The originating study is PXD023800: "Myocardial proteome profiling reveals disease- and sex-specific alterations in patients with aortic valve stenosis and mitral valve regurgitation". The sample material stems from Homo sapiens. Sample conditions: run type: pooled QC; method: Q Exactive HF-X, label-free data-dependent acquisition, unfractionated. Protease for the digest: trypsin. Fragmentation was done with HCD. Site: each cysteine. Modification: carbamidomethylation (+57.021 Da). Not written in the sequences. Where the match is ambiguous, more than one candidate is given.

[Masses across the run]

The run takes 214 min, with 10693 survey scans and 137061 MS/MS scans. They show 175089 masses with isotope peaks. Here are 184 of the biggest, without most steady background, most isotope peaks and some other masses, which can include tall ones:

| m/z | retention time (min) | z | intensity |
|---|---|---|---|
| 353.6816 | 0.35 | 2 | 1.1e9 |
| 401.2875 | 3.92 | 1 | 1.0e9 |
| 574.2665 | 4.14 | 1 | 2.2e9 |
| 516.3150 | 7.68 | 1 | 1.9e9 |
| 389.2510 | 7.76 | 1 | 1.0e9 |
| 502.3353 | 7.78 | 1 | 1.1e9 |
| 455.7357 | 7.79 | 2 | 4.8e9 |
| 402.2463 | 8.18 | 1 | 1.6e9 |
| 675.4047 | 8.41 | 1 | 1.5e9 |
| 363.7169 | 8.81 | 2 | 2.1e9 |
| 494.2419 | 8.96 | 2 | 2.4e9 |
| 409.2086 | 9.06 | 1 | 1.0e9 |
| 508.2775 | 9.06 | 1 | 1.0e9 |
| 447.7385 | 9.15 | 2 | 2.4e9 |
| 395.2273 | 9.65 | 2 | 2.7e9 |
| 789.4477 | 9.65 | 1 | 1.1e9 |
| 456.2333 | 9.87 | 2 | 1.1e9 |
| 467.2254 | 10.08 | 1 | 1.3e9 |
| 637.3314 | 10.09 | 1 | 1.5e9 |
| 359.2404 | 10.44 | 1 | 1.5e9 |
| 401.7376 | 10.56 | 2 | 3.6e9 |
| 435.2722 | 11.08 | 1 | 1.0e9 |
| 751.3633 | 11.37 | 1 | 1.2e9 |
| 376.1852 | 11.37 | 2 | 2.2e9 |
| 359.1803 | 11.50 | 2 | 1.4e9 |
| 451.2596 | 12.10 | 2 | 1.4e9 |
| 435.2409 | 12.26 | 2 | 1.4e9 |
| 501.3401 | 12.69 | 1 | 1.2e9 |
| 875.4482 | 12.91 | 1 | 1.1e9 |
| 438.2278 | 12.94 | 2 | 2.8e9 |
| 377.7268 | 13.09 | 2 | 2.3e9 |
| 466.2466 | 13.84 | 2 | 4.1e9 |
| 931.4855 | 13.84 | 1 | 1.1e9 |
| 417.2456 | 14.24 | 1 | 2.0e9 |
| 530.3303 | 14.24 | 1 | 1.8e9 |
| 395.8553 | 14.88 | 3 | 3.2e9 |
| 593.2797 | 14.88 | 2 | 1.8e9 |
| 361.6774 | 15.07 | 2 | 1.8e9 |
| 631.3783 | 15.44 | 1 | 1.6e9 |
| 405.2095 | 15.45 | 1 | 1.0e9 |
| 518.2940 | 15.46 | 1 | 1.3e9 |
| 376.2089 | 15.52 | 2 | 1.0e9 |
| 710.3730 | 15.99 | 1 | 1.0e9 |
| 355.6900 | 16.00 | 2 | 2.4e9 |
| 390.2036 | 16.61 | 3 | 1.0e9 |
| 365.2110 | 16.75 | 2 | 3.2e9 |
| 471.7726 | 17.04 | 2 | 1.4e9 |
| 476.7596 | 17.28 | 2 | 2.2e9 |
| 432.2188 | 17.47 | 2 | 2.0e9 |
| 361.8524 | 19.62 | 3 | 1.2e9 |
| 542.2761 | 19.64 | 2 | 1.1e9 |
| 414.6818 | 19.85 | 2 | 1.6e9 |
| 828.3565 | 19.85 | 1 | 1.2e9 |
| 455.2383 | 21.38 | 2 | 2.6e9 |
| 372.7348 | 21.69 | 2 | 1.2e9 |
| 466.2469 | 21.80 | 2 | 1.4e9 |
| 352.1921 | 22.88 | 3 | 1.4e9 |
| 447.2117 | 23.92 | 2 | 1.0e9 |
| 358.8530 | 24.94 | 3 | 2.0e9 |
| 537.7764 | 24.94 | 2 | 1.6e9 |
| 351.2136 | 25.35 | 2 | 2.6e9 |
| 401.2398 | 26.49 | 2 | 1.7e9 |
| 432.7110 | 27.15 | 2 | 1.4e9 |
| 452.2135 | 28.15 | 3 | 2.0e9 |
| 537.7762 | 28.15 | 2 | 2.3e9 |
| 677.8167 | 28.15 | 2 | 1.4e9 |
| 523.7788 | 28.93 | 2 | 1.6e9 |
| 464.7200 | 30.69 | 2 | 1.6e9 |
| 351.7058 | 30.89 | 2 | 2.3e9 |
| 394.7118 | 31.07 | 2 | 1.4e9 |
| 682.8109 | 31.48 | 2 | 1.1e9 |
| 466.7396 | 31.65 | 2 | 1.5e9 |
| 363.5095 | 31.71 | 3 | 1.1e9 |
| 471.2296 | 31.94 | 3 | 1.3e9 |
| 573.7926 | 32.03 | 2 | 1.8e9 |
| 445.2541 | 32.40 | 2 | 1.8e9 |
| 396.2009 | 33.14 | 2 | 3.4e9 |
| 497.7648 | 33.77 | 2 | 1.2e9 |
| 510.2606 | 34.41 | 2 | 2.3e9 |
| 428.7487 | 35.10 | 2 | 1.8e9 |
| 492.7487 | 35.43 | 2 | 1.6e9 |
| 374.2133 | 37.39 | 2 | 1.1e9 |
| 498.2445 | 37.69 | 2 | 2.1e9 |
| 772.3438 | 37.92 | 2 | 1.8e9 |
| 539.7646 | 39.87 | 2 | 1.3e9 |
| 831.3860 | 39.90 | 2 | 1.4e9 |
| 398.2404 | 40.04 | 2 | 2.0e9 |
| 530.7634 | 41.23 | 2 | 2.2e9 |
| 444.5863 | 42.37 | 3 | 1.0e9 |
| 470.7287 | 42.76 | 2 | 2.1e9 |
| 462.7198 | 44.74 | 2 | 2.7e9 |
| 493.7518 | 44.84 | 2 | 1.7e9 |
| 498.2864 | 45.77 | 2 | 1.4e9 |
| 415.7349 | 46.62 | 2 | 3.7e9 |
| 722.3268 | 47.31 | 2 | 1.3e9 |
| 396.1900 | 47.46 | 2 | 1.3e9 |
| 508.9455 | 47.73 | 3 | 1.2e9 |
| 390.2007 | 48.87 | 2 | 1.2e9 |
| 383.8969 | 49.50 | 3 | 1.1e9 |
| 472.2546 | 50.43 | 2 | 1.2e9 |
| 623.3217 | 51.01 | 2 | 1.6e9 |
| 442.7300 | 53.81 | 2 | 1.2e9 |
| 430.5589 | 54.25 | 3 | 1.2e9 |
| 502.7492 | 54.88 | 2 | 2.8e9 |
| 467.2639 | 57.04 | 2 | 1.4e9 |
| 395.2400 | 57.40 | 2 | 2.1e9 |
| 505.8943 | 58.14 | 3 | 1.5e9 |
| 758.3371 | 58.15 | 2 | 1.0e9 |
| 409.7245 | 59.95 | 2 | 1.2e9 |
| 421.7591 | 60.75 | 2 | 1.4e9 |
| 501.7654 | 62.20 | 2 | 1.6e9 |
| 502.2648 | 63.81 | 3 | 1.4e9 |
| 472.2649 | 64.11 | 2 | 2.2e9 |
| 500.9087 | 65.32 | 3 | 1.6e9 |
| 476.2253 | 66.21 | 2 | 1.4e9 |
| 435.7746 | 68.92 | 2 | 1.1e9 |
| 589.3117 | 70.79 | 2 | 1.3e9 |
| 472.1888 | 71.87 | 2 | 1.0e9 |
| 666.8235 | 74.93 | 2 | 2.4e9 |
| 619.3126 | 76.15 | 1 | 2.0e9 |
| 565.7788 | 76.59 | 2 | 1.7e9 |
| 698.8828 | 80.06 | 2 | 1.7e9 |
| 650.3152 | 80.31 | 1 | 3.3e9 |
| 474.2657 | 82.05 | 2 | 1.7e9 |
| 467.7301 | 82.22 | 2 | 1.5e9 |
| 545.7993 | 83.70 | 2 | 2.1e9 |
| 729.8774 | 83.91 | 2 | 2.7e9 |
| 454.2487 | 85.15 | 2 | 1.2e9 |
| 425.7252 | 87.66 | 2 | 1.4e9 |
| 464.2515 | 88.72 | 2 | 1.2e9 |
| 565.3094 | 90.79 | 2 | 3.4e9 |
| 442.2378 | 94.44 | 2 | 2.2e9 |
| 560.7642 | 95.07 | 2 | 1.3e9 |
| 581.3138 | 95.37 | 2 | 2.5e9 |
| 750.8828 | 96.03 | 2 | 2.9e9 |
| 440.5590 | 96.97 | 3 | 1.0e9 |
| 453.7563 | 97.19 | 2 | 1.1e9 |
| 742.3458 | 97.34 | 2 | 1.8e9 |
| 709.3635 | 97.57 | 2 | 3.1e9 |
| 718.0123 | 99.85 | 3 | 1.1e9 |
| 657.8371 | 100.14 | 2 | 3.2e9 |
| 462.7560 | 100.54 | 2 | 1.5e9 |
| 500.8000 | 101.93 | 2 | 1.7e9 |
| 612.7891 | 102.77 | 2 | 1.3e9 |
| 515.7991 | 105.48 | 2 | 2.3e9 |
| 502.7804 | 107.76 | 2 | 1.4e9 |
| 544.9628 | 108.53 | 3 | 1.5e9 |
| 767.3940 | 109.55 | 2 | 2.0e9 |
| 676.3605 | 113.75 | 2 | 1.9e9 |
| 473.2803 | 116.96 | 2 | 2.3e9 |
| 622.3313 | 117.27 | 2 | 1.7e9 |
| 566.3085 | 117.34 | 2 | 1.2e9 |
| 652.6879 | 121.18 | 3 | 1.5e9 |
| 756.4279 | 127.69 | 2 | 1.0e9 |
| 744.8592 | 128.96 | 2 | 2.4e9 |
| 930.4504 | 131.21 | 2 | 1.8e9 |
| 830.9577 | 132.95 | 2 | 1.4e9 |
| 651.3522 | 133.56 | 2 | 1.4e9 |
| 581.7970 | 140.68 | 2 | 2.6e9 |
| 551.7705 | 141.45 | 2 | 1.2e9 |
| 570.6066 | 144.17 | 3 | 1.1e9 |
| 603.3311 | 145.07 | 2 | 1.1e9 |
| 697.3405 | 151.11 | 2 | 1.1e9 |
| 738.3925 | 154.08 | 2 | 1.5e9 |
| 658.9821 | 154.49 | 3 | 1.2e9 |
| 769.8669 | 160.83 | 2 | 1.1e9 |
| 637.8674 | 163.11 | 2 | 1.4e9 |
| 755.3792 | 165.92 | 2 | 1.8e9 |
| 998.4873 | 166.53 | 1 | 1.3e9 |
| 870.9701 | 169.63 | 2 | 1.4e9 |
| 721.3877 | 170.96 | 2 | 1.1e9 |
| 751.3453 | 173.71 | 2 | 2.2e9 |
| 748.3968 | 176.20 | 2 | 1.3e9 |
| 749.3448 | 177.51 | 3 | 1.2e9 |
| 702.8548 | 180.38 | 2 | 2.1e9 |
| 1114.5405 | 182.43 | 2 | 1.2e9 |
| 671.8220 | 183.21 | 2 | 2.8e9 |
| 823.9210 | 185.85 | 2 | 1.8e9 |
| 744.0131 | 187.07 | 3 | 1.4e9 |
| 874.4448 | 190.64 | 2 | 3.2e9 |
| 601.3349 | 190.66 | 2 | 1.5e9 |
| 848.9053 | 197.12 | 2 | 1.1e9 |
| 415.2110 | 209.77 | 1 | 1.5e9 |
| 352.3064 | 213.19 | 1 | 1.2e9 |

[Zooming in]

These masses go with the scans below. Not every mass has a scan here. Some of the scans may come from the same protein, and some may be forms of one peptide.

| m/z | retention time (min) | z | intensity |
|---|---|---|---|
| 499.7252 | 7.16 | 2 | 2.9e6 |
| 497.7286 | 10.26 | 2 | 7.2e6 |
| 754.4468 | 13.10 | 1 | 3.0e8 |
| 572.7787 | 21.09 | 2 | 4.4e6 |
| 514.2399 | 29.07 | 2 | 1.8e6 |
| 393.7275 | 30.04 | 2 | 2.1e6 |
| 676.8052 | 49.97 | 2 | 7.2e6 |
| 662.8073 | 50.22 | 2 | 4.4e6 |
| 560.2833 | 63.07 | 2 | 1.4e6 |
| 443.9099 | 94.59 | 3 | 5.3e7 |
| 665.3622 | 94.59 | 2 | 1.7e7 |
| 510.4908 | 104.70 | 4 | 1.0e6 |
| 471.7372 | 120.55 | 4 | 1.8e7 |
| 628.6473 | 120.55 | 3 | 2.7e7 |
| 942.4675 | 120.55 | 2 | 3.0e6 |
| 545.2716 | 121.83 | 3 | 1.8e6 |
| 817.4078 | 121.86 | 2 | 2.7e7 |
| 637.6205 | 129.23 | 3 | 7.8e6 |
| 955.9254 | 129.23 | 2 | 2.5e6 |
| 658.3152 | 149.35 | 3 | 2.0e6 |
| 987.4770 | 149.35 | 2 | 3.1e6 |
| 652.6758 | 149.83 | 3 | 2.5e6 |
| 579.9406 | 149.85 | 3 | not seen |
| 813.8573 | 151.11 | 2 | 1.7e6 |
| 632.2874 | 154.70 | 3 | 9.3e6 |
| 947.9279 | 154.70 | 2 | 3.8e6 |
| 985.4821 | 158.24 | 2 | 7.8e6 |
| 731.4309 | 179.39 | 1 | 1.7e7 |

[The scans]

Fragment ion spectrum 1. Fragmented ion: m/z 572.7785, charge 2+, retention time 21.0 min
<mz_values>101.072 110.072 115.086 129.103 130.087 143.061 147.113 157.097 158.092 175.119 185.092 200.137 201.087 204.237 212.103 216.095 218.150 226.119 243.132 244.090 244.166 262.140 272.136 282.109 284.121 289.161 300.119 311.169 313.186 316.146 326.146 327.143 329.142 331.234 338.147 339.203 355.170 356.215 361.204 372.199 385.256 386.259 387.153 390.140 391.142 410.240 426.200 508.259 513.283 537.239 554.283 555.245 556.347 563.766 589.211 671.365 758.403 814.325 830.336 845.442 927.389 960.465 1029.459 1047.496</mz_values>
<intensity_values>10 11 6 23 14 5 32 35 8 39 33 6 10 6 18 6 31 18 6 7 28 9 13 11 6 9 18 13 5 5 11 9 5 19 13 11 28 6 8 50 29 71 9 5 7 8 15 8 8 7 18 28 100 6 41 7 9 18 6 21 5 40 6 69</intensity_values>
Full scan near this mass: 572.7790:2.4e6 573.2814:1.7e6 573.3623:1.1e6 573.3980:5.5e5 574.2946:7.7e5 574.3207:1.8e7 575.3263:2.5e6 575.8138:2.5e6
Assigned peaks:
101.07 → immonium Q
129.10 → y1-H2O
130.09 → y1-NH3
147.11 → y1
157.10 → a2
185.09 → b2
218.15 → y2
226.12 → PQ internal
282.11 → b3-H2O
300.12 → b3
313.19 → QIA internal
331.23 → y3
339.20 → PQI internal
387.15 → b4
410.24 → PQIA internal
556.35 → y5
589.21 → b6
758.40 → y7
814.33 → b8
845.44 → y8
960.47 → y9
1047.50 → y10
Peptide call: PSDSSDPQIAK
Confidence: secure, 99%
Other contenders: none found
From: Titin (TTN, Q8WZ42)

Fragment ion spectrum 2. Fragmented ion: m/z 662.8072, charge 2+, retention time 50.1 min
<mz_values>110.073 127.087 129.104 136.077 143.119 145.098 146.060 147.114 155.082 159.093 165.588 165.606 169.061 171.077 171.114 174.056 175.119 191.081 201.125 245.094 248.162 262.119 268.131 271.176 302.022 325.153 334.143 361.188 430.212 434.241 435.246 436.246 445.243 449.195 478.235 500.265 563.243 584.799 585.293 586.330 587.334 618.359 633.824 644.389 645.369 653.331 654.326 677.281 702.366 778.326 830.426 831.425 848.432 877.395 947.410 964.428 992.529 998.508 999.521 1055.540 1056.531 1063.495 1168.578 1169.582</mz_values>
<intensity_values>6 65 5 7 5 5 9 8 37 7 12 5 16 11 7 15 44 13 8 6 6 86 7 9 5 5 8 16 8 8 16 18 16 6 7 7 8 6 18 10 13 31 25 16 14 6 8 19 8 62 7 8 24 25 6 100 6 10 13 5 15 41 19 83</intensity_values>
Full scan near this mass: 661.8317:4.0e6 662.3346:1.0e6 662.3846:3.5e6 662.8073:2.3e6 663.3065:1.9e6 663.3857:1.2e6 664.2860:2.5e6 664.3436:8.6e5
Assigned peaks:
159.09 → immonium W
175.12 → y1
262.12 → b2
361.19 → b3
430.21 → b4-H2O
449.20 → y3
563.24 → y4
677.28 → y5
778.33 → y6
877.40 → y7
947.41 → y8-NH3
964.43 → y8
1063.50 → y9
Peptide call: AW[Trp->Kynurenin]VSVTNNCNR
Confidence: probable, 85%
Other contenders: none found
From: Titin (TTN, Q8WZ42)

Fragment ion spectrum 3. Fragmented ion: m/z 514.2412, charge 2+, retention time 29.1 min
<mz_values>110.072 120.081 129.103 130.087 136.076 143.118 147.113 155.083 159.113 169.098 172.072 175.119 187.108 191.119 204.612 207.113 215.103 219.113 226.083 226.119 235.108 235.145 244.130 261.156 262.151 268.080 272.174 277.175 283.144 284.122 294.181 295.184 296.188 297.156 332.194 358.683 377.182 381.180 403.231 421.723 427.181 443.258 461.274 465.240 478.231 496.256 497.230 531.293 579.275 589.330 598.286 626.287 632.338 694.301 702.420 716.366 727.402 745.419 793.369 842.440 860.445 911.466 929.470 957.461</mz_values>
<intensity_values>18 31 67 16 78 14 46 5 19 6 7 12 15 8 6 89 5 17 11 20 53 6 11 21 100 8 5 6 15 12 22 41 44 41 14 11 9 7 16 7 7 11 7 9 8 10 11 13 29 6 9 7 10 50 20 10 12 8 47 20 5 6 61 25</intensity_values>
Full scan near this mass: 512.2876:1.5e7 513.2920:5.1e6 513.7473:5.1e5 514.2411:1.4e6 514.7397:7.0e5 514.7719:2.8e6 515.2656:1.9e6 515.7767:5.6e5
Assigned peaks:
136.08 → immonium Y
175.12 → y1
207.11 → a2
235.11 → b2
262.15 → y2
377.18 → y3
478.23 → y4
579.28 → y5
694.30 → y6
793.37 → y7
Peptide call: AYVDTTDSR
Confidence: secure, 99%
Other contenders: none found
From: Titin (TTN, Q8WZ42)

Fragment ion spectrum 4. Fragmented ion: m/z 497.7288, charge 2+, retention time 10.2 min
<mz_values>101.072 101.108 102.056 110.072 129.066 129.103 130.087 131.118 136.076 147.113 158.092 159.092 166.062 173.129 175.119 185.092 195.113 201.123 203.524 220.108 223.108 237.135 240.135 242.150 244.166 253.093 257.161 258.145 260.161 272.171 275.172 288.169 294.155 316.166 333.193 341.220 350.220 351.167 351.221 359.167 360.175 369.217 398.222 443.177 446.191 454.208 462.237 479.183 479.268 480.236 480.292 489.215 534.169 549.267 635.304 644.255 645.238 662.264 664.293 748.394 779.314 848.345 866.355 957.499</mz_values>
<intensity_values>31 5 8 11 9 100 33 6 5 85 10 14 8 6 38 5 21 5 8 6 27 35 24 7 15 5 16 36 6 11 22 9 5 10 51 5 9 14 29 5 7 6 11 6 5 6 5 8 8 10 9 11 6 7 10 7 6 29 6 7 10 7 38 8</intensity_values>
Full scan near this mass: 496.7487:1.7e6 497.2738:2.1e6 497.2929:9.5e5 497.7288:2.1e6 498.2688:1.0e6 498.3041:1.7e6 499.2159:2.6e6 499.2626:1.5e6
Assigned peaks:
101.11 → a1
129.10 → y1-H2O
130.09 → y1-NH3
147.11 → y1
159.09 → immonium W
316.17 → y2-NH3
333.19 → y2
446.19 → b4
489.22 → p-NH3++
549.27 → y4
644.26 → b6-H2O
645.24 → b6-NH3
662.26 → b6
664.29 → y5
848.35 → b7
866.36 → y7
Peptide call: KSDDTDWK
Confidence: secure, 99%
Other contenders: none found
From: Titin (TTN, Q8WZ42)

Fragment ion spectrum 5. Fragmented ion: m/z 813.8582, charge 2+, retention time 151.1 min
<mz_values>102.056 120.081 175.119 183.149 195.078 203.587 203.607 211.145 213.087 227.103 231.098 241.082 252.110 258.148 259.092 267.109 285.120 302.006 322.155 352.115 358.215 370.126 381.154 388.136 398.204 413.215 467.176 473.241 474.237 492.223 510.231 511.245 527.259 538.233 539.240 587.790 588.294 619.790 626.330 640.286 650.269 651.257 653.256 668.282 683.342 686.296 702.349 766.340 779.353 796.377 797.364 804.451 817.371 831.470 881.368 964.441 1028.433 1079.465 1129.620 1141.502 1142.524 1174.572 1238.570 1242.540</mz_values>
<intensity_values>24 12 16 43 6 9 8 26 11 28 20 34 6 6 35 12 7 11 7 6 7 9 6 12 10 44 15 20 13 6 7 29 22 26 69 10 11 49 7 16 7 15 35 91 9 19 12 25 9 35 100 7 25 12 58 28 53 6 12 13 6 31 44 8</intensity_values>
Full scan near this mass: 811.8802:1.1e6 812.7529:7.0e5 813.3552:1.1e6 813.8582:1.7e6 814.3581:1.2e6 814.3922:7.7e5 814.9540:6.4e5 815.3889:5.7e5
Assigned peaks:
102.06 → a1
120.08 → immonium F
175.12 → y1
231.10 → a2
241.08 → b2-H2O
259.09 → b2
322.16 → y2
358.22 → PLF internal
370.13 → b3-H2O
388.14 → b3
467.18 → b4-H2O
473.24 → PLFD internal
538.23 → y4
539.24 → y4 iso1
587.79 → y10-CH4SO++
588.29 → y10-CH4SO++ iso1
619.79 → y10++
653.26 → y5
766.34 → y6
817.37 → y7-CH4SO
881.37 → y7
964.44 → y8-CH4SO
1028.43 → y8
1174.57 → y10-CH4SO
1238.57 → y10
Peptide call: EEEPLFDIDSEM[Oxidation]R picked at isotope +1
Confidence: secure, 99%
Other contenders: none found
From: Titin (TTN, Q8WZ42)

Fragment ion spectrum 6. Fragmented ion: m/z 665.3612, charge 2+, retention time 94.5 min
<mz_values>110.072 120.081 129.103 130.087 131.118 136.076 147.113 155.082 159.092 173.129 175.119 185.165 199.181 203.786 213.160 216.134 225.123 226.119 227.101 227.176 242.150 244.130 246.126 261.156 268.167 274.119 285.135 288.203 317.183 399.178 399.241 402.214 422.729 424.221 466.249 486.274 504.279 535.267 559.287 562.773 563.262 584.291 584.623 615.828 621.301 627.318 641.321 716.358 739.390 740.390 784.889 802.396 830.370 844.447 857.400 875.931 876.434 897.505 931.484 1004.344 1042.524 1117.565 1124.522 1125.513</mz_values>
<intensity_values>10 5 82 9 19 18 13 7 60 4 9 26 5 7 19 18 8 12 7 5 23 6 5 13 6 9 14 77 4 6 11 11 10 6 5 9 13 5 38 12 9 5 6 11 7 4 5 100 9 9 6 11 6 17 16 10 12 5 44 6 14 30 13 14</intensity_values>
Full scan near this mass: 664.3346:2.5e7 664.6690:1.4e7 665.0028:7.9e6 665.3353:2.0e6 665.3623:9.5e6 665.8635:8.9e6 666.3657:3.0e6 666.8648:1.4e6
Assigned peaks:
159.09 → immonium W
175.12 → y1
185.17 → a2
213.16 → b2
216.13 → SK internal
246.13 → WS-CO internal
274.12 → WS internal
288.20 → y2
399.24 → b3
402.21 → WSK internal
422.73 → y7++
466.25 → y8++
486.27 → b4
504.28 → y4
559.29 → y9++
615.83 → y10++
716.36 → y6
844.45 → y7
931.48 → y8
1042.52 → b9
1117.57 → y9
Peptide call: VLWSKPDTDLR
Confidence: secure, 99%
Other contenders: none found
From: Titin (TTN, Q8WZ42)

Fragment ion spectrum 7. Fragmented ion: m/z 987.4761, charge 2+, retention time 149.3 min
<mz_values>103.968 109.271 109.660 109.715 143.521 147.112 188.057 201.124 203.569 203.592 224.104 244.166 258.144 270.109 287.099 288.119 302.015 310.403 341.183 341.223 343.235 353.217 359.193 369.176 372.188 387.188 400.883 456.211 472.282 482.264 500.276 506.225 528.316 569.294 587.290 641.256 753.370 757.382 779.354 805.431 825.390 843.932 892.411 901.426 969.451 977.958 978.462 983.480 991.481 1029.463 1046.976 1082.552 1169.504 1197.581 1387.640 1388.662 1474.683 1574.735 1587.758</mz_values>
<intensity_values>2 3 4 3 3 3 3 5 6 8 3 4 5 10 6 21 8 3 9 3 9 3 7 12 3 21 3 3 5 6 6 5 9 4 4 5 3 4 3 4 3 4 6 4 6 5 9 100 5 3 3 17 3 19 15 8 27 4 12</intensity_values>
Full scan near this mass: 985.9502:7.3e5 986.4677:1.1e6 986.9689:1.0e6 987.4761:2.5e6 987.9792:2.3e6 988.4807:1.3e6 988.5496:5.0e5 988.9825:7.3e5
Assigned peaks:
147.11 → y1
201.12 → LS internal
258.14 → SAV internal
270.11 → b3-H2O
287.10 → NDG internal
288.12 → b3
343.24 → y3
359.19 → a4
369.18 → b4-H2O
387.19 → b4
482.26 → b5-H2O
500.28 → b5
506.23 → LSW[Trp->Kynurenin]D internal
528.32 → y6
569.29 → b6-H2O
757.38 → y8
843.93 → y16++
892.41 → b8
978.46 → p-H2O++
983.48 → y10
991.48 → b9
1082.55 → y11
1197.58 → y12
1387.64 → y13
1474.68 → y14
1587.76 → y15
Peptide call: ESAVLSW[Trp->Kynurenin]DVPENDGGAPVK
Confidence: probable, 90%
Other contenders: none found
From: Titin (TTN, Q8WZ42)

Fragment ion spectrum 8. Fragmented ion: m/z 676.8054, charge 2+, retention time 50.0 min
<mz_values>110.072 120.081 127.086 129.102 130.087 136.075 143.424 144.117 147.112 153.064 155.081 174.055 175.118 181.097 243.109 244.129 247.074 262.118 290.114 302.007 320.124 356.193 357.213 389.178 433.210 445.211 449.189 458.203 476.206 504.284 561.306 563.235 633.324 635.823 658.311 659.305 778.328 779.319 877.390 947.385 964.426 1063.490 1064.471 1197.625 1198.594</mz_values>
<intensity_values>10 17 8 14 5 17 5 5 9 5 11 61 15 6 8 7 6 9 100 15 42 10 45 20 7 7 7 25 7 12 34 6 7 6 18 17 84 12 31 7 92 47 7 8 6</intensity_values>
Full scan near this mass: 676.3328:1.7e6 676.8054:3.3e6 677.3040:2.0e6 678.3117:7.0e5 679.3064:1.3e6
Relative to scan 2, the neutral mass is about 28.00 Da heavier. Recurring here: that scan's y1, y3, y4, y6, y7, y8 and y9. Shifted by that mass: that scan's b2 to 290.11, b3 to 389.18.
Assigned peaks:
175.12 → y1
262.12 → a2
290.11 → b2
389.18 → b3
449.19 → y3
458.20 → b4-H2O
476.21 → b4
563.24 → y4
658.31 → b6-H2O
778.33 → y6
877.39 → y7
947.39 → y8-NH3
964.43 → y8
1063.49 → y9
Peptide call: AW[Dioxidation]VSVTNNCNR
Confidence: probable, 90%
Other contenders: none found
From: Titin (TTN, Q8WZ42)

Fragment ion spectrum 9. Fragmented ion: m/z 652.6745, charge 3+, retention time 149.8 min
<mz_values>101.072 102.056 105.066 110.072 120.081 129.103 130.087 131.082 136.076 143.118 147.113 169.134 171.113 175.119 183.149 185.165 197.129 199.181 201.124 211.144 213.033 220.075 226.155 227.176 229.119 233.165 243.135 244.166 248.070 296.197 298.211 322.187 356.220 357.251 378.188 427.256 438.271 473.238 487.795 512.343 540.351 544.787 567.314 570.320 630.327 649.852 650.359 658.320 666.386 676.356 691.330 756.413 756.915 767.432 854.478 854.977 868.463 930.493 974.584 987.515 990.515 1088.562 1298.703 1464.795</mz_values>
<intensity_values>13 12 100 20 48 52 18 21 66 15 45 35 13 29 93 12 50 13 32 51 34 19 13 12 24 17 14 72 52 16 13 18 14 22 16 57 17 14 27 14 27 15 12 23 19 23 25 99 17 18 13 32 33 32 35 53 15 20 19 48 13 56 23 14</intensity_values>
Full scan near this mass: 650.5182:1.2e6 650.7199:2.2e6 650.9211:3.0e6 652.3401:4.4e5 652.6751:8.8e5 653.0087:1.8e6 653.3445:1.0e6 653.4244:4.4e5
Assigned peaks:
102.06 → immonium E
120.08 → immonium F
129.10 → y1-H2O
130.09 → y1-NH3
136.08 → immonium Y
147.11 → y1
183.15 → a2
211.14 → b2
438.27 → y3
473.24 → b4
544.79 → y9++
567.31 → y4
630.33 → a7
649.85 → y11++
650.36 → y11++ iso1
658.32 → b7
666.39 → y5
767.43 → y6
868.46 → b9
930.49 → y7
987.52 → y8
1088.56 → y9
1298.70 → y11
Peptide call: PLFDGGAPITGYTVEYKK
Confidence: secure, 99%
Other contenders: none found
From: Titin (TTN, Q8WZ42)

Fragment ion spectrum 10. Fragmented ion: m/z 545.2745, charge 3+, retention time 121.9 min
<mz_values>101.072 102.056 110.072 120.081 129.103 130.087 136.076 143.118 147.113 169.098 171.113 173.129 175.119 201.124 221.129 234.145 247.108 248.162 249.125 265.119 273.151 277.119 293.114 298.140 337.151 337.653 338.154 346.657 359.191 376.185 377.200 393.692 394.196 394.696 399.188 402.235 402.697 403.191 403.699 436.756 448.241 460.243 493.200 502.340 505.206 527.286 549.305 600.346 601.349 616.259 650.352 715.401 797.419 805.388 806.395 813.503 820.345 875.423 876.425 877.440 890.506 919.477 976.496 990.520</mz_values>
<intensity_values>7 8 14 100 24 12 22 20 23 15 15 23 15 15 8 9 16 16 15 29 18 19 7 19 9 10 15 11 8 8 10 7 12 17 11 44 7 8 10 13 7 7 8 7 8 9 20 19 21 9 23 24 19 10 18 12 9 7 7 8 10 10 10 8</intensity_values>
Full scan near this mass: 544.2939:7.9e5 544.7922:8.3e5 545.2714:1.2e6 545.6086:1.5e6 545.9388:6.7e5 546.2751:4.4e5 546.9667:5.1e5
Assigned peaks:
102.06 → immonium E
120.08 → immonium F
129.10 → y1-H2O
130.09 → y1-NH3
147.11 → y1
169.10 → b2-H2O
248.16 → y2
273.15 → y5++
298.14 → PAE internal
359.19 → y3-H2O
377.20 → y3
399.19 → PAET internal
448.24 → y4
527.29 → y5-H2O
616.26 → b6
715.40 → y7
820.35 → b8
Peptide call: VSGENEFGVGIPAETK
Confidence: secure, 99%
Other contenders: none found
From: Titin (TTN, Q8WZ42)

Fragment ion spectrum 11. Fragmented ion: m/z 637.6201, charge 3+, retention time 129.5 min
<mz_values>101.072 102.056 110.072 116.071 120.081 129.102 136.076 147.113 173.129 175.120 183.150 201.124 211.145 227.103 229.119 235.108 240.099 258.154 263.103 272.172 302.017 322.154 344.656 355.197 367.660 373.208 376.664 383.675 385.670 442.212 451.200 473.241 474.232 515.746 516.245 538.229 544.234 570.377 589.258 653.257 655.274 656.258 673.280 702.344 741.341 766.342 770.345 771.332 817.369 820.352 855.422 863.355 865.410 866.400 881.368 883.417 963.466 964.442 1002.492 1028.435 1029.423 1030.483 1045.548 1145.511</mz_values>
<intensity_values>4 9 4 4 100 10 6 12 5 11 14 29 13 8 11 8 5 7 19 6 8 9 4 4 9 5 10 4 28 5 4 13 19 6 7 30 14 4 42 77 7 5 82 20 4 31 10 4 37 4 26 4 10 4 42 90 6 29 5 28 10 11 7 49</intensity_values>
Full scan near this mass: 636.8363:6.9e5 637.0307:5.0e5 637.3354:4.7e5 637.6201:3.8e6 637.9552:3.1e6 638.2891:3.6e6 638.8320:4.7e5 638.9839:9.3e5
Assigned peaks:
102.06 → a1
120.08 → immonium F
175.12 → y1
183.15 → PL-CO internal
201.12 → DI-CO internal
211.15 → PL internal
227.10 → EP internal
229.12 → DI internal
235.11 → FD-CO internal
258.15 → a2
263.10 → FD internal
322.15 → y2
376.66 → b6-H2O++
383.68 → y6++
385.67 → b6++
442.21 → b7++
451.20 → y3
473.24 → PLFD internal
474.23 → y4-CH4SO
515.75 → b8++
516.25 → a4
538.23 → y4
544.23 → b4
589.26 → y5-CH4SO
653.26 → y5
655.27 → b5-H2O
656.26 → b5-NH3
673.28 → b5
702.34 → y6-CH4SO
766.34 → y6
817.37 → y7-CH4SO
855.42 → a7
863.36 → y7-H2O
865.41 → b7-H2O
881.37 → y7
883.42 → b7
964.44 → y8-CH4SO
1002.49 → a8
1028.44 → y8
1030.48 → b8
1145.51 → b9
Peptide call: EREEEPLFDIDSEM[Oxidation]R
Confidence: secure, 99%
Other contenders: none found
From: Titin (TTN, Q8WZ42)

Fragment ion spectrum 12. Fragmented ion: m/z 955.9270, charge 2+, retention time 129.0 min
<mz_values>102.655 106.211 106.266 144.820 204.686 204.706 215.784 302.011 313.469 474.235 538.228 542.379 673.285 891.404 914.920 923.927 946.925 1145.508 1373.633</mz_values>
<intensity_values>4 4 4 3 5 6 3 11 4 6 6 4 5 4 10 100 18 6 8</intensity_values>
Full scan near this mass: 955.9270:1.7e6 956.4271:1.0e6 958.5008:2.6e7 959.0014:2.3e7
The same neutral mass as scan 11, in a different charge state and at about the same time. Shared peaks include that scan's b5, b9 and y4.
Assigned peaks:
538.23 → y4
673.29 → b5
891.40 → y14++
923.93 → p-CH4SO++
946.93 → p-H2O++
1145.51 → b9
1373.63 → b11
Peptide call: EREEEPLFDIDSEM[Oxidation]R
Confidence: probable, 90%
Other contenders: none found
From: Titin (TTN, Q8WZ42)

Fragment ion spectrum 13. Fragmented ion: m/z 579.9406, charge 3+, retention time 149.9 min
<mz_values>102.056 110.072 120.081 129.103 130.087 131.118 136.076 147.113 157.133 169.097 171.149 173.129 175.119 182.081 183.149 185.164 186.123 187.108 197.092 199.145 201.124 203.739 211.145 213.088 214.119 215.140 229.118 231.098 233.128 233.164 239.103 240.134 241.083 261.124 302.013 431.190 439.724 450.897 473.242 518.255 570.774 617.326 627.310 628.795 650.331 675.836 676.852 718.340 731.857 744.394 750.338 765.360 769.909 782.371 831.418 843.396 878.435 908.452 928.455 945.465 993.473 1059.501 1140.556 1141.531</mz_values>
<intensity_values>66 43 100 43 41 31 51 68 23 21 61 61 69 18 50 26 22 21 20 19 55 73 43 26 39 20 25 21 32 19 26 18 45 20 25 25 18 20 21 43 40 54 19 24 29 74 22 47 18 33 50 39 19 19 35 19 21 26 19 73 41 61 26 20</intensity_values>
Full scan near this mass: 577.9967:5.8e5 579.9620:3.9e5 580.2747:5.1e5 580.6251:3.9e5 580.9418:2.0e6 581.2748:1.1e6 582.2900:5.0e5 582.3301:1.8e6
Assigned peaks:
102.06 → a1
120.08 → immonium F
129.10 → y1-H2O
130.09 → y1-NH3
147.11 → y1
231.10 → a2
241.08 → b2-H2O
439.72 → y7++
450.90 → y11+++
473.24 → PLFD internal
570.77 → y9++
627.31 → y10++
650.33 → y5
675.84 → y11++
731.86 → y12-NH3++
765.36 → y6
878.44 → y7
993.47 → y8
1140.56 → y9
Peptide call: EEEPLFDIDSEMRK
Confidence: secure, 99%
Other contenders: none found
From: Titin (TTN, Q8WZ42)

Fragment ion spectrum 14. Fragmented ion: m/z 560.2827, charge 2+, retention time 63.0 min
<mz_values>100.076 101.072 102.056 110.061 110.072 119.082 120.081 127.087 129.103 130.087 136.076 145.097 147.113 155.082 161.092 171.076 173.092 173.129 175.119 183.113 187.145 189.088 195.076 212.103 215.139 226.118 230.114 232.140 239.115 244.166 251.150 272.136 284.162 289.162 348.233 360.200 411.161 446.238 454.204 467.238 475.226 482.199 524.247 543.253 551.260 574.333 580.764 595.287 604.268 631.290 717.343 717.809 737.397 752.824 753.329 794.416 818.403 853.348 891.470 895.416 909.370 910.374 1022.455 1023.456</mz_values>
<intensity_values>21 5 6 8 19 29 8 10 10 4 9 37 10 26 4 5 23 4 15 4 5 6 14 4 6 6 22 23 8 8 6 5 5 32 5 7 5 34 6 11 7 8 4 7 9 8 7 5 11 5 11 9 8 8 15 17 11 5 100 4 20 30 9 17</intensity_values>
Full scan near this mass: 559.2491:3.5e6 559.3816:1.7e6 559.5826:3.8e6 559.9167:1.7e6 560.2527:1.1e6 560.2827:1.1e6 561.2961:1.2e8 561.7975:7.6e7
Assigned peaks:
102.06 → immonium E
161.09 → a2
171.08 → b2-H2O
175.12 → y1
189.09 → b2
272.14 → y2-NH3
284.16 → b3-H2O
289.16 → y2
360.20 → y3
475.23 → y4
604.27 → y5
818.40 → y7
Peptide call: TSLTIEN[Deamidated]ANR
Confidence: probable, 90%
Other contenders: none found
From: Titin (TTN, Q8WZ42)

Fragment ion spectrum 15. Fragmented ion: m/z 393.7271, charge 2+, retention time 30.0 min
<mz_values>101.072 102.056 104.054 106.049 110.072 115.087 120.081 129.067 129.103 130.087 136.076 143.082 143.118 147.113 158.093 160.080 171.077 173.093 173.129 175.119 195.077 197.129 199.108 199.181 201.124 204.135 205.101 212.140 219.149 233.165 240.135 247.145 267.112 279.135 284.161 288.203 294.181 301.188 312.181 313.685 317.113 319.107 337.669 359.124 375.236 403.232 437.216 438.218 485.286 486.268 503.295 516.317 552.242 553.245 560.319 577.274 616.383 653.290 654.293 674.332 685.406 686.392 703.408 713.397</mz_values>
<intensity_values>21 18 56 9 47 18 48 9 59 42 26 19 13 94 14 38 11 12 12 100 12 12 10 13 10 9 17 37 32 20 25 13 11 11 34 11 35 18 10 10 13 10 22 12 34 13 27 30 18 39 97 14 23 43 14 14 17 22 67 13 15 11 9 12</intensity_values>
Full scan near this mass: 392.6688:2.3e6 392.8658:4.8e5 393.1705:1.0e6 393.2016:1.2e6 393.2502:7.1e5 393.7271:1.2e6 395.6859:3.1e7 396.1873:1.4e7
Assigned peaks:
101.07 → immonium Q
143.08 → a2
158.09 → y1-NH3
171.08 → b2
175.12 → y1
284.16 → b3
288.20 → y2
375.24 → y3
485.29 → y4-H2O
486.27 → y4-NH3
503.30 → y4
616.38 → y5
685.41 → y6-H2O
703.41 → y6
Peptide call: T[Dehydrated]SIQSLR
Confidence: uncertain, 50%
Other contenders: TS[Dehydrated]IQSLR [uncertain, 40%]
From: Titin (TTN, Q8WZ42) (or a close relative)

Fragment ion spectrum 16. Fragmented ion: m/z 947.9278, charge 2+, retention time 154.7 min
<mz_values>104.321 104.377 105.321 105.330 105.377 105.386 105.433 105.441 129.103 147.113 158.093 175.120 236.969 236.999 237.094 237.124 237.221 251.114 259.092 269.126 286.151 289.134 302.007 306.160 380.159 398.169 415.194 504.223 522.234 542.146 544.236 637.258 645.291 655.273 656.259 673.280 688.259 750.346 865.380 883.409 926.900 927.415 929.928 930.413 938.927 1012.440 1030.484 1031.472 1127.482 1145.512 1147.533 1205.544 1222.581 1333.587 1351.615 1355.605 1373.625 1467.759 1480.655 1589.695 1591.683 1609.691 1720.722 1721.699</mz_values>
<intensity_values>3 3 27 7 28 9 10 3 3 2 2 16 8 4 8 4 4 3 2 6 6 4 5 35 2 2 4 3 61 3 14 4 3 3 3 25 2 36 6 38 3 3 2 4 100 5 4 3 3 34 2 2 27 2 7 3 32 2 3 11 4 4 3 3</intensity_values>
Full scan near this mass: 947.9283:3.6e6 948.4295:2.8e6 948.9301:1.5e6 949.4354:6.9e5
Against scan 11, this peptide measures about 16.00 Da lighter. Shared peaks include scan 11's b4, b5, b7, b8, b9 and y1. Shifted by that mass: that scan's y2 to 306.16, y4 to 522.23, y5 to 637.26, y6 to 750.35, y7 to 865.38.
Assigned peaks:
158.09 → y1-NH3
175.12 → y1
259.09 → EE internal
269.13 → b2-NH3
286.15 → b2
289.13 → y2-NH3
306.16 → y2
398.17 → b3-NH3
415.19 → b3
504.22 → y4-H2O
522.23 → y4
544.24 → b4
637.26 → y5
655.27 → b5-H2O
656.26 → b5-NH3
673.28 → b5
750.35 → y6
865.38 → y7
883.41 → b7
938.93 → p-H2O++
1012.44 → y8
1030.48 → b8
1145.51 → b9
1205.54 → y10-NH3
1222.58 → y10
1351.62 → y11
1355.61 → b11-H2O
1373.63 → b11
1480.66 → y12
1589.70 → b13
1591.68 → y13-H2O
1609.69 → y13
1720.72 → b14
Peptide call: EREEEPLFDIDSEMR
Confidence: secure, 99%
Other contenders: none found
From: Titin (TTN, Q8WZ42)

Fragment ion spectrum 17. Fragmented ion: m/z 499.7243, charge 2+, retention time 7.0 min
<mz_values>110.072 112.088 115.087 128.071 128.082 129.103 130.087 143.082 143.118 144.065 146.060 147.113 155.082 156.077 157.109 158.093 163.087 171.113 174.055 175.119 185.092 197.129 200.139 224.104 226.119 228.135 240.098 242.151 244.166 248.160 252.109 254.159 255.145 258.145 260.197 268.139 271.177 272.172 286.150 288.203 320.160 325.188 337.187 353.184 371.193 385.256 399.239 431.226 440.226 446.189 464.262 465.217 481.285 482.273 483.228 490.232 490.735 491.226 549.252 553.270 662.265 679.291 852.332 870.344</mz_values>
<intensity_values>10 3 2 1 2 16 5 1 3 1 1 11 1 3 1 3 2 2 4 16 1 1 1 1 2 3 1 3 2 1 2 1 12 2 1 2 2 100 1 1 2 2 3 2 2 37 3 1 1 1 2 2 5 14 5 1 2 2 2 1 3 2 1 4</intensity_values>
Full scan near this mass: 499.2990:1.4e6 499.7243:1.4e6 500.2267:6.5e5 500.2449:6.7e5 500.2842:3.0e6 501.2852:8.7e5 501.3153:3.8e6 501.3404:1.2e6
Assigned peaks:
129.10 → y1-H2O
130.09 → y1-NH3
147.11 → y1
320.16 → y2-NH3
337.19 → y2
446.19 → b4
553.27 → y4
662.27 → b6
852.33 → b7
870.34 → y7
Peptide call: KSDDTDW[Trp->Kynurenin]K
Confidence: uncertain, 40%
Other contenders: none found
From: Titin (TTN, Q8WZ42), if the peptide is right

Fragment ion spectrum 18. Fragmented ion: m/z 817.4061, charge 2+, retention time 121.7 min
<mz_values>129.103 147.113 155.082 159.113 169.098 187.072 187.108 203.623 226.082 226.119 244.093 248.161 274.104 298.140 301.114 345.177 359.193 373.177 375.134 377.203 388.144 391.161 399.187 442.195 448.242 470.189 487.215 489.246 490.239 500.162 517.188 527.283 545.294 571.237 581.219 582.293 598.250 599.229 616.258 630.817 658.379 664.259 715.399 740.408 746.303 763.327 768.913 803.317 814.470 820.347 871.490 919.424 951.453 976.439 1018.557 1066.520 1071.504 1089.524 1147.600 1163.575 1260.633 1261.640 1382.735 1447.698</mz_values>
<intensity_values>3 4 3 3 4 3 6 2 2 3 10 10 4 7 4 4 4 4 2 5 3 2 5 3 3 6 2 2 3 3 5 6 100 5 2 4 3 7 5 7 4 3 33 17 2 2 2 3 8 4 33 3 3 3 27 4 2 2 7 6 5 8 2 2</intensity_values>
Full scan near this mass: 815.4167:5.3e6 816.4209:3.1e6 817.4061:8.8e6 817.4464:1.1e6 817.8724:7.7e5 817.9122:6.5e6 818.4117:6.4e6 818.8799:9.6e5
The same neutral mass as scan 10, in a different charge state and at about the same time. Recurring here: that scan's b6, b8, y1, y2, y3, y4 and y7.
Assigned peaks:
129.10 → y1-H2O
147.11 → y1
159.11 → a2
169.10 → b2-H2O
187.07 → GE internal
187.11 → b2
226.12 → b3-H2O
248.16 → y2
274.10 → SGE internal
298.14 → PAE internal
301.11 → GEN internal
359.19 → y3-H2O
377.20 → y3
388.14 → SGEN internal
391.16 → NEF internal
399.19 → PAET internal
448.24 → y4
470.19 → b5-NH3
487.22 → b5
527.28 → y5-H2O
545.29 → y5
598.25 → b6-H2O
599.23 → b6-NH3
616.26 → b6
658.38 → y6
715.40 → y7
746.30 → b7-NH3
763.33 → b7
803.32 → b8-NH3
814.47 → y8
820.35 → b8
871.49 → y9
919.42 → b9
976.44 → b10
1018.56 → y10
1071.50 → b11-H2O
1089.52 → b11
1147.60 → y11
1261.64 → y12
1447.70 → y14
Peptide call: VSGENEFGVGIPAETK
Confidence: secure, 99%
Other contenders: none found
From: Titin (TTN, Q8WZ42)
Looks chimeric with: QDMPPPGGYGPIDYK [z=2] - b2 244.09, b3 375.13, y10 1066.52, y11 1163.58, y12 1260.63

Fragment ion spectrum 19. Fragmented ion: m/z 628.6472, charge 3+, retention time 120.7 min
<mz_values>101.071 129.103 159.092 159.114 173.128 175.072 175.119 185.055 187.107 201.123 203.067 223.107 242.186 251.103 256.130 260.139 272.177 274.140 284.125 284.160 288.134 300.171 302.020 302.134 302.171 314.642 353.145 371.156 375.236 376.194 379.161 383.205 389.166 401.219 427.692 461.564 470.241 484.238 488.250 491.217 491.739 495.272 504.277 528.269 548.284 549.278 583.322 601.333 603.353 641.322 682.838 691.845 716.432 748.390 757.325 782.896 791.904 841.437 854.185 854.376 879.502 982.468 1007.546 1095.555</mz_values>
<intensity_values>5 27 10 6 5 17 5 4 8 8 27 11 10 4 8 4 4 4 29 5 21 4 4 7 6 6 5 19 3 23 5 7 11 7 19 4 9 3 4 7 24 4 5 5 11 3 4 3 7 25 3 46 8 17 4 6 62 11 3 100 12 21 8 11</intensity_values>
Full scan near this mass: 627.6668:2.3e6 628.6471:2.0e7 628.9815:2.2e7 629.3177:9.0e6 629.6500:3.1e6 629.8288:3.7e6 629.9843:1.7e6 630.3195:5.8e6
Assigned peaks:
159.09 → immonium W
159.11 → SV-CO internal
173.13 → SL-CO internal
175.07 → a2
175.12 → y1
185.06 → b2-H2O
187.11 → SV internal
201.12 → SL internal
203.07 → b2
242.19 → LK internal
260.14 → TW-CO internal
272.18 → WL-CO internal
274.14 → a3
284.13 → b3-H2O
284.16 → SLT-H2O internal
288.13 → TW internal
300.17 → WL internal
302.13 → b3
302.17 → SLT internal
314.64 → y6++
371.16 → b4-H2O
376.19 → y4
379.16 → y7++
383.21 → LTW-H2O internal
389.17 → b4
401.22 → LTW internal
427.69 → y8++
484.24 → b5-H2O
488.25 → SLTW internal
491.22 → y5
491.74 → y9++
528.27 → y14+++
548.28 → y10++
641.32 → y11++
682.84 → y12-H2O++
691.85 → y12++
748.39 → y13++
757.33 → y7
782.90 → y14-H2O++
791.90 → y14++
841.44 → y15++
854.38 → y8
982.47 → y9
1095.56 → y10
Peptide call: DSVSLTWLKPEHDGGSR
Confidence: secure, 99%
Other contenders: none found
From: Titin (TTN, Q8WZ42)

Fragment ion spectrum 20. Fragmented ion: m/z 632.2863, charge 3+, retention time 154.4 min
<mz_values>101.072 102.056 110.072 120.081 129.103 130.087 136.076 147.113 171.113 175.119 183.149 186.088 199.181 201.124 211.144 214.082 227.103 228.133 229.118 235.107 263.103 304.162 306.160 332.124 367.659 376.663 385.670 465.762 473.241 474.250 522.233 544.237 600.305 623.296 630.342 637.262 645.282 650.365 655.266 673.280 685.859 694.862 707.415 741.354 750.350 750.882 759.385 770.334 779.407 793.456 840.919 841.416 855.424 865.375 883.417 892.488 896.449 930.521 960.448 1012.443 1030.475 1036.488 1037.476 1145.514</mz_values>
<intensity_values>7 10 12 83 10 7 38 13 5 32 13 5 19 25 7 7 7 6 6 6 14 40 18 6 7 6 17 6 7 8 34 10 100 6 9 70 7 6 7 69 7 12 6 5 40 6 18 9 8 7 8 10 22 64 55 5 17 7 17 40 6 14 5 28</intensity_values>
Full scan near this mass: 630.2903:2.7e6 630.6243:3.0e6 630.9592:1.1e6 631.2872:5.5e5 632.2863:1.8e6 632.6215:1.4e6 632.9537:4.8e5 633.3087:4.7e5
The same neutral mass as scan 16, at another charge and at about the same time. Recurring here: that scan's b9, y1, y2, y4, y5, y6, y7 and y8.
Assigned peaks:
102.06 → a1
120.08 → immonium F
175.12 → y1
183.15 → PL-CO internal
201.12 → DI-CO internal
211.14 → PL internal
227.10 → EP internal
229.12 → DI internal
235.11 → FD-CO internal
263.10 → FD internal
306.16 → y2
376.66 → b6-H2O++
385.67 → b6++
473.24 → PLFD internal
522.23 → y4
544.24 → b4
637.26 → y5
645.28 → a5
655.27 → b5-H2O
673.28 → b5
750.35 → y6
770.33 → b6
855.42 → a7
865.38 → y7
883.42 → b7
1012.44 → y8
1145.51 → b9
Peptide call: EREEEPLFDIDSEMR
Confidence: secure, 99%
Other contenders: none found
From: Titin (TTN, Q8WZ42)

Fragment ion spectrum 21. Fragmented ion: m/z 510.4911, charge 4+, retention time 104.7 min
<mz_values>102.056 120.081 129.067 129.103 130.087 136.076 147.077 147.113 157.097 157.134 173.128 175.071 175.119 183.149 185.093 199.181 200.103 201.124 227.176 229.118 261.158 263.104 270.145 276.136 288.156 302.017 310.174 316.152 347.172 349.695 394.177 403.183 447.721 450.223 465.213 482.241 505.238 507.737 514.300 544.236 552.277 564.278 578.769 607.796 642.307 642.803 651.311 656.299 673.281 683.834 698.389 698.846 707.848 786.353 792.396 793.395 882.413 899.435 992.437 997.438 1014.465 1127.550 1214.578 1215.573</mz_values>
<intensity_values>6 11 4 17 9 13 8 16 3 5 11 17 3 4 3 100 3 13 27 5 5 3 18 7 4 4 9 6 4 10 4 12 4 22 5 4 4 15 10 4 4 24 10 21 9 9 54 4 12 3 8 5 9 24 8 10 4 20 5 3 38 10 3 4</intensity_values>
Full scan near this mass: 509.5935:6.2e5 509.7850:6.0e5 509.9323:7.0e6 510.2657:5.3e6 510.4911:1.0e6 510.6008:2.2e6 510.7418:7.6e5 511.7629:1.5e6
Compared with scan 11, the neutral mass is about 128.10 Da heavier. Shared peaks include that scan's b4 and b5. Moved by the same mass, divided by the ion's charge: that scan's y6++ to 447.72 (y7++ here).
Assigned peaks:
102.06 → a1
120.08 → immonium F
129.10 → y1-H2O
130.09 → y1-NH3
147.11 → y1
447.72 → y7++
505.24 → y8++
544.24 → b4
578.77 → y9++
673.28 → b5
683.83 → y11++
786.35 → b13-H2O++
992.44 → y8-NH3
Peptide call: EREEEPLFDIDSEM[Oxidation]RK
Confidence: probable, 90%
Other contenders: none found
From: Titin (TTN, Q8WZ42)

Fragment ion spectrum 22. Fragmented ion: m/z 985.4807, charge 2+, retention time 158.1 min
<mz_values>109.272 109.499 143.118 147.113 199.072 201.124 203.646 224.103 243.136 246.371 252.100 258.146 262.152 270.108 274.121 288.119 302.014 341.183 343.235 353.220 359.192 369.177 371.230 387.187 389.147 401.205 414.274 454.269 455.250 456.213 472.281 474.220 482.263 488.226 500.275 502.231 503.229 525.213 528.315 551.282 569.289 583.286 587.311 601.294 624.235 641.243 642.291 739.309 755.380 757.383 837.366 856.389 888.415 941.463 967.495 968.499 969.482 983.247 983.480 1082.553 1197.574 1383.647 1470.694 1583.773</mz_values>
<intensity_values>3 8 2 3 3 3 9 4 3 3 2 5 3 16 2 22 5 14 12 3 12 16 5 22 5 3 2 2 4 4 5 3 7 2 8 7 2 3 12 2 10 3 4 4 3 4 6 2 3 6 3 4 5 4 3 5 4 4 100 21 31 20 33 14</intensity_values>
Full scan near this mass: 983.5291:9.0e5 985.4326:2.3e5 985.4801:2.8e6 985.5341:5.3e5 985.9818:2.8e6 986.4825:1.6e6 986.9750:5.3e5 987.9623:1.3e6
Against scan 7, this peptide measures about 3.99 Da lighter. Recurring here: scan 7's b5, y1, y3, y6, y8, y10, y11 and y12. Moved by the same mass: scan 7's b8 to 888.42, y13 to 1383.65, y14 to 1470.69, y15 to 1583.77.
Assigned peaks:
147.11 → y1
199.07 → b2-H2O
201.12 → LS internal
258.15 → SAV internal
270.11 → b3-H2O
274.12 → SW internal
288.12 → b3
343.24 → y3
359.19 → a4
369.18 → b4-H2O
371.23 → SAVL internal
387.19 → b4
389.15 → SWD internal
414.27 → y4
454.27 → y5-NH3
482.26 → b5-H2O
500.28 → b5
502.23 → LSWD internal
528.32 → y6
569.29 → b6-H2O
587.31 → b6
755.38 → b7-H2O
757.38 → y8
888.42 → b8
969.48 → b9-H2O
983.48 → y10
1082.55 → y11
1197.57 → y12
1383.65 → y13
1470.69 → y14
1583.77 → y15
Peptide call: ESAVLSWDVPENDGGAPVK
Confidence: secure, 99%
Other contenders: none found
From: Titin (TTN, Q8WZ42)

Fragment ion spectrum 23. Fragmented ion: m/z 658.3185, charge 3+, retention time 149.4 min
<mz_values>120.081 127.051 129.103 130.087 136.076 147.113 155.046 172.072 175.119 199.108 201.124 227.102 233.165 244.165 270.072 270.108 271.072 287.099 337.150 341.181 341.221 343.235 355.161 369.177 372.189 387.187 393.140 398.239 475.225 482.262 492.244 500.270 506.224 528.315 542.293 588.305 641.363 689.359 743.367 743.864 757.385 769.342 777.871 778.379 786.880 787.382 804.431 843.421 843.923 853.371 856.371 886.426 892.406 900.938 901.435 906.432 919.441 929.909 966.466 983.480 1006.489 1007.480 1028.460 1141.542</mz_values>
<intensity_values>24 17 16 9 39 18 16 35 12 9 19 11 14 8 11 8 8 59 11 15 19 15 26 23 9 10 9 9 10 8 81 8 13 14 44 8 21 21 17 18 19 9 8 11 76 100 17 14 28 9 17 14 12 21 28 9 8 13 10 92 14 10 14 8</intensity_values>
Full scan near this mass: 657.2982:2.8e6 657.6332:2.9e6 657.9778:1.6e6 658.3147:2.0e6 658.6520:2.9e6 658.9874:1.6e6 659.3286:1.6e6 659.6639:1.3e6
Assigned peaks:
129.10 → y1-H2O
130.09 → y1-NH3
147.11 → y1
270.11 → b3-H2O
287.10 → NDG internal
343.24 → y3
369.18 → b4-H2O
387.19 → b4
482.26 → b5-H2O
492.24 → y10++
500.27 → b5
528.32 → y6
757.39 → y8
886.43 → y9
983.48 → y10
Peptide call: ESAVLSWDVPENDGGAPVK picked at isotope +3
Confidence: probable, 90%
Other contenders: none found
From: Titin (TTN, Q8WZ42)

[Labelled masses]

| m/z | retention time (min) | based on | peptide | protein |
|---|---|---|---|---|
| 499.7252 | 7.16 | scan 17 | KSDDTDW[Trp->Kynurenin]K (only a guess) | TTN, if the peptide is right |
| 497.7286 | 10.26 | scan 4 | KSDDTDWK | TTN |
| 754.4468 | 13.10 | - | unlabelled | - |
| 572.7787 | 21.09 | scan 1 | PSDSSDPQIAK | TTN |
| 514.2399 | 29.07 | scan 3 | AYVDTTDSR | TTN |
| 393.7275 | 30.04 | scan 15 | T[Dehydrated]SIQSLR (site uncertain) | TTN (or a close relative) |
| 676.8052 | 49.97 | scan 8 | AW[Dioxidation]VSVTNNCNR | TTN |
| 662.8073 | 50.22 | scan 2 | AW[Trp->Kynurenin]VSVTNNCNR | TTN |
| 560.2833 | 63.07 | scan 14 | TSLTIEN[Deamidated]ANR | TTN |
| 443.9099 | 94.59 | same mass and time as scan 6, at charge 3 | VLWSKPDTDLR | TTN |
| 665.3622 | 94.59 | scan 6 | VLWSKPDTDLR | TTN |
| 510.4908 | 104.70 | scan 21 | EREEEPLFDIDSEM[Oxidation]RK | TTN |
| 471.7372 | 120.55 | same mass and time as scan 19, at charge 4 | DSVSLTWLKPEHDGGSR | TTN |
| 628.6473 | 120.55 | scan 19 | DSVSLTWLKPEHDGGSR | TTN |
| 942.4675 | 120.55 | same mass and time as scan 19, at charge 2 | DSVSLTWLKPEHDGGSR | TTN |
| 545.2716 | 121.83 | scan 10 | VSGENEFGVGIPAETK | TTN |
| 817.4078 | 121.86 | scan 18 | VSGENEFGVGIPAETK | TTN |
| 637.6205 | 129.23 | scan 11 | EREEEPLFDIDSEM[Oxidation]R | TTN |
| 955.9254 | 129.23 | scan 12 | EREEEPLFDIDSEM[Oxidation]R | TTN |
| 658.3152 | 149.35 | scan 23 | ESAVLSWDVPENDGGAPVK picked at isotope +3 | TTN |
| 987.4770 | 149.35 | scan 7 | ESAVLSW[Trp->Kynurenin]DVPENDGGAPVK | TTN |
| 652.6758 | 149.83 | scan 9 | PLFDGGAPITGYTVEYKK | TTN |
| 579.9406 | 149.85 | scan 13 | EEEPLFDIDSEMRK | TTN |
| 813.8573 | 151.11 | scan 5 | EEEPLFDIDSEM[Oxidation]R picked at isotope +1 | TTN |
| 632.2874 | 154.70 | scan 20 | EREEEPLFDIDSEMR | TTN |
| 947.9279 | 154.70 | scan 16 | EREEEPLFDIDSEMR | TTN |
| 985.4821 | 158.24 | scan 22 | ESAVLSWDVPENDGGAPVK | TTN |
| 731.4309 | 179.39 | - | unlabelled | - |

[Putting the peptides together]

- Scans 1, 2, 3, 4, 5, 6, 7, 8, 9, 10, 11, 12, 13, 14, 15, 16, 18, 19, 20, 21, 22 and 23: 15 peptides of Titin (TTN, Q8WZ42). These scans cover residues 27034-27065, 27095-27121, 27145-27155, 27158-27176, 27219-27237, 27250-27260, 27278-27293 and 27316-27332 of its 34350 residues. 1 of the peptides could also come from a close relative. Scan 17 may belong here too.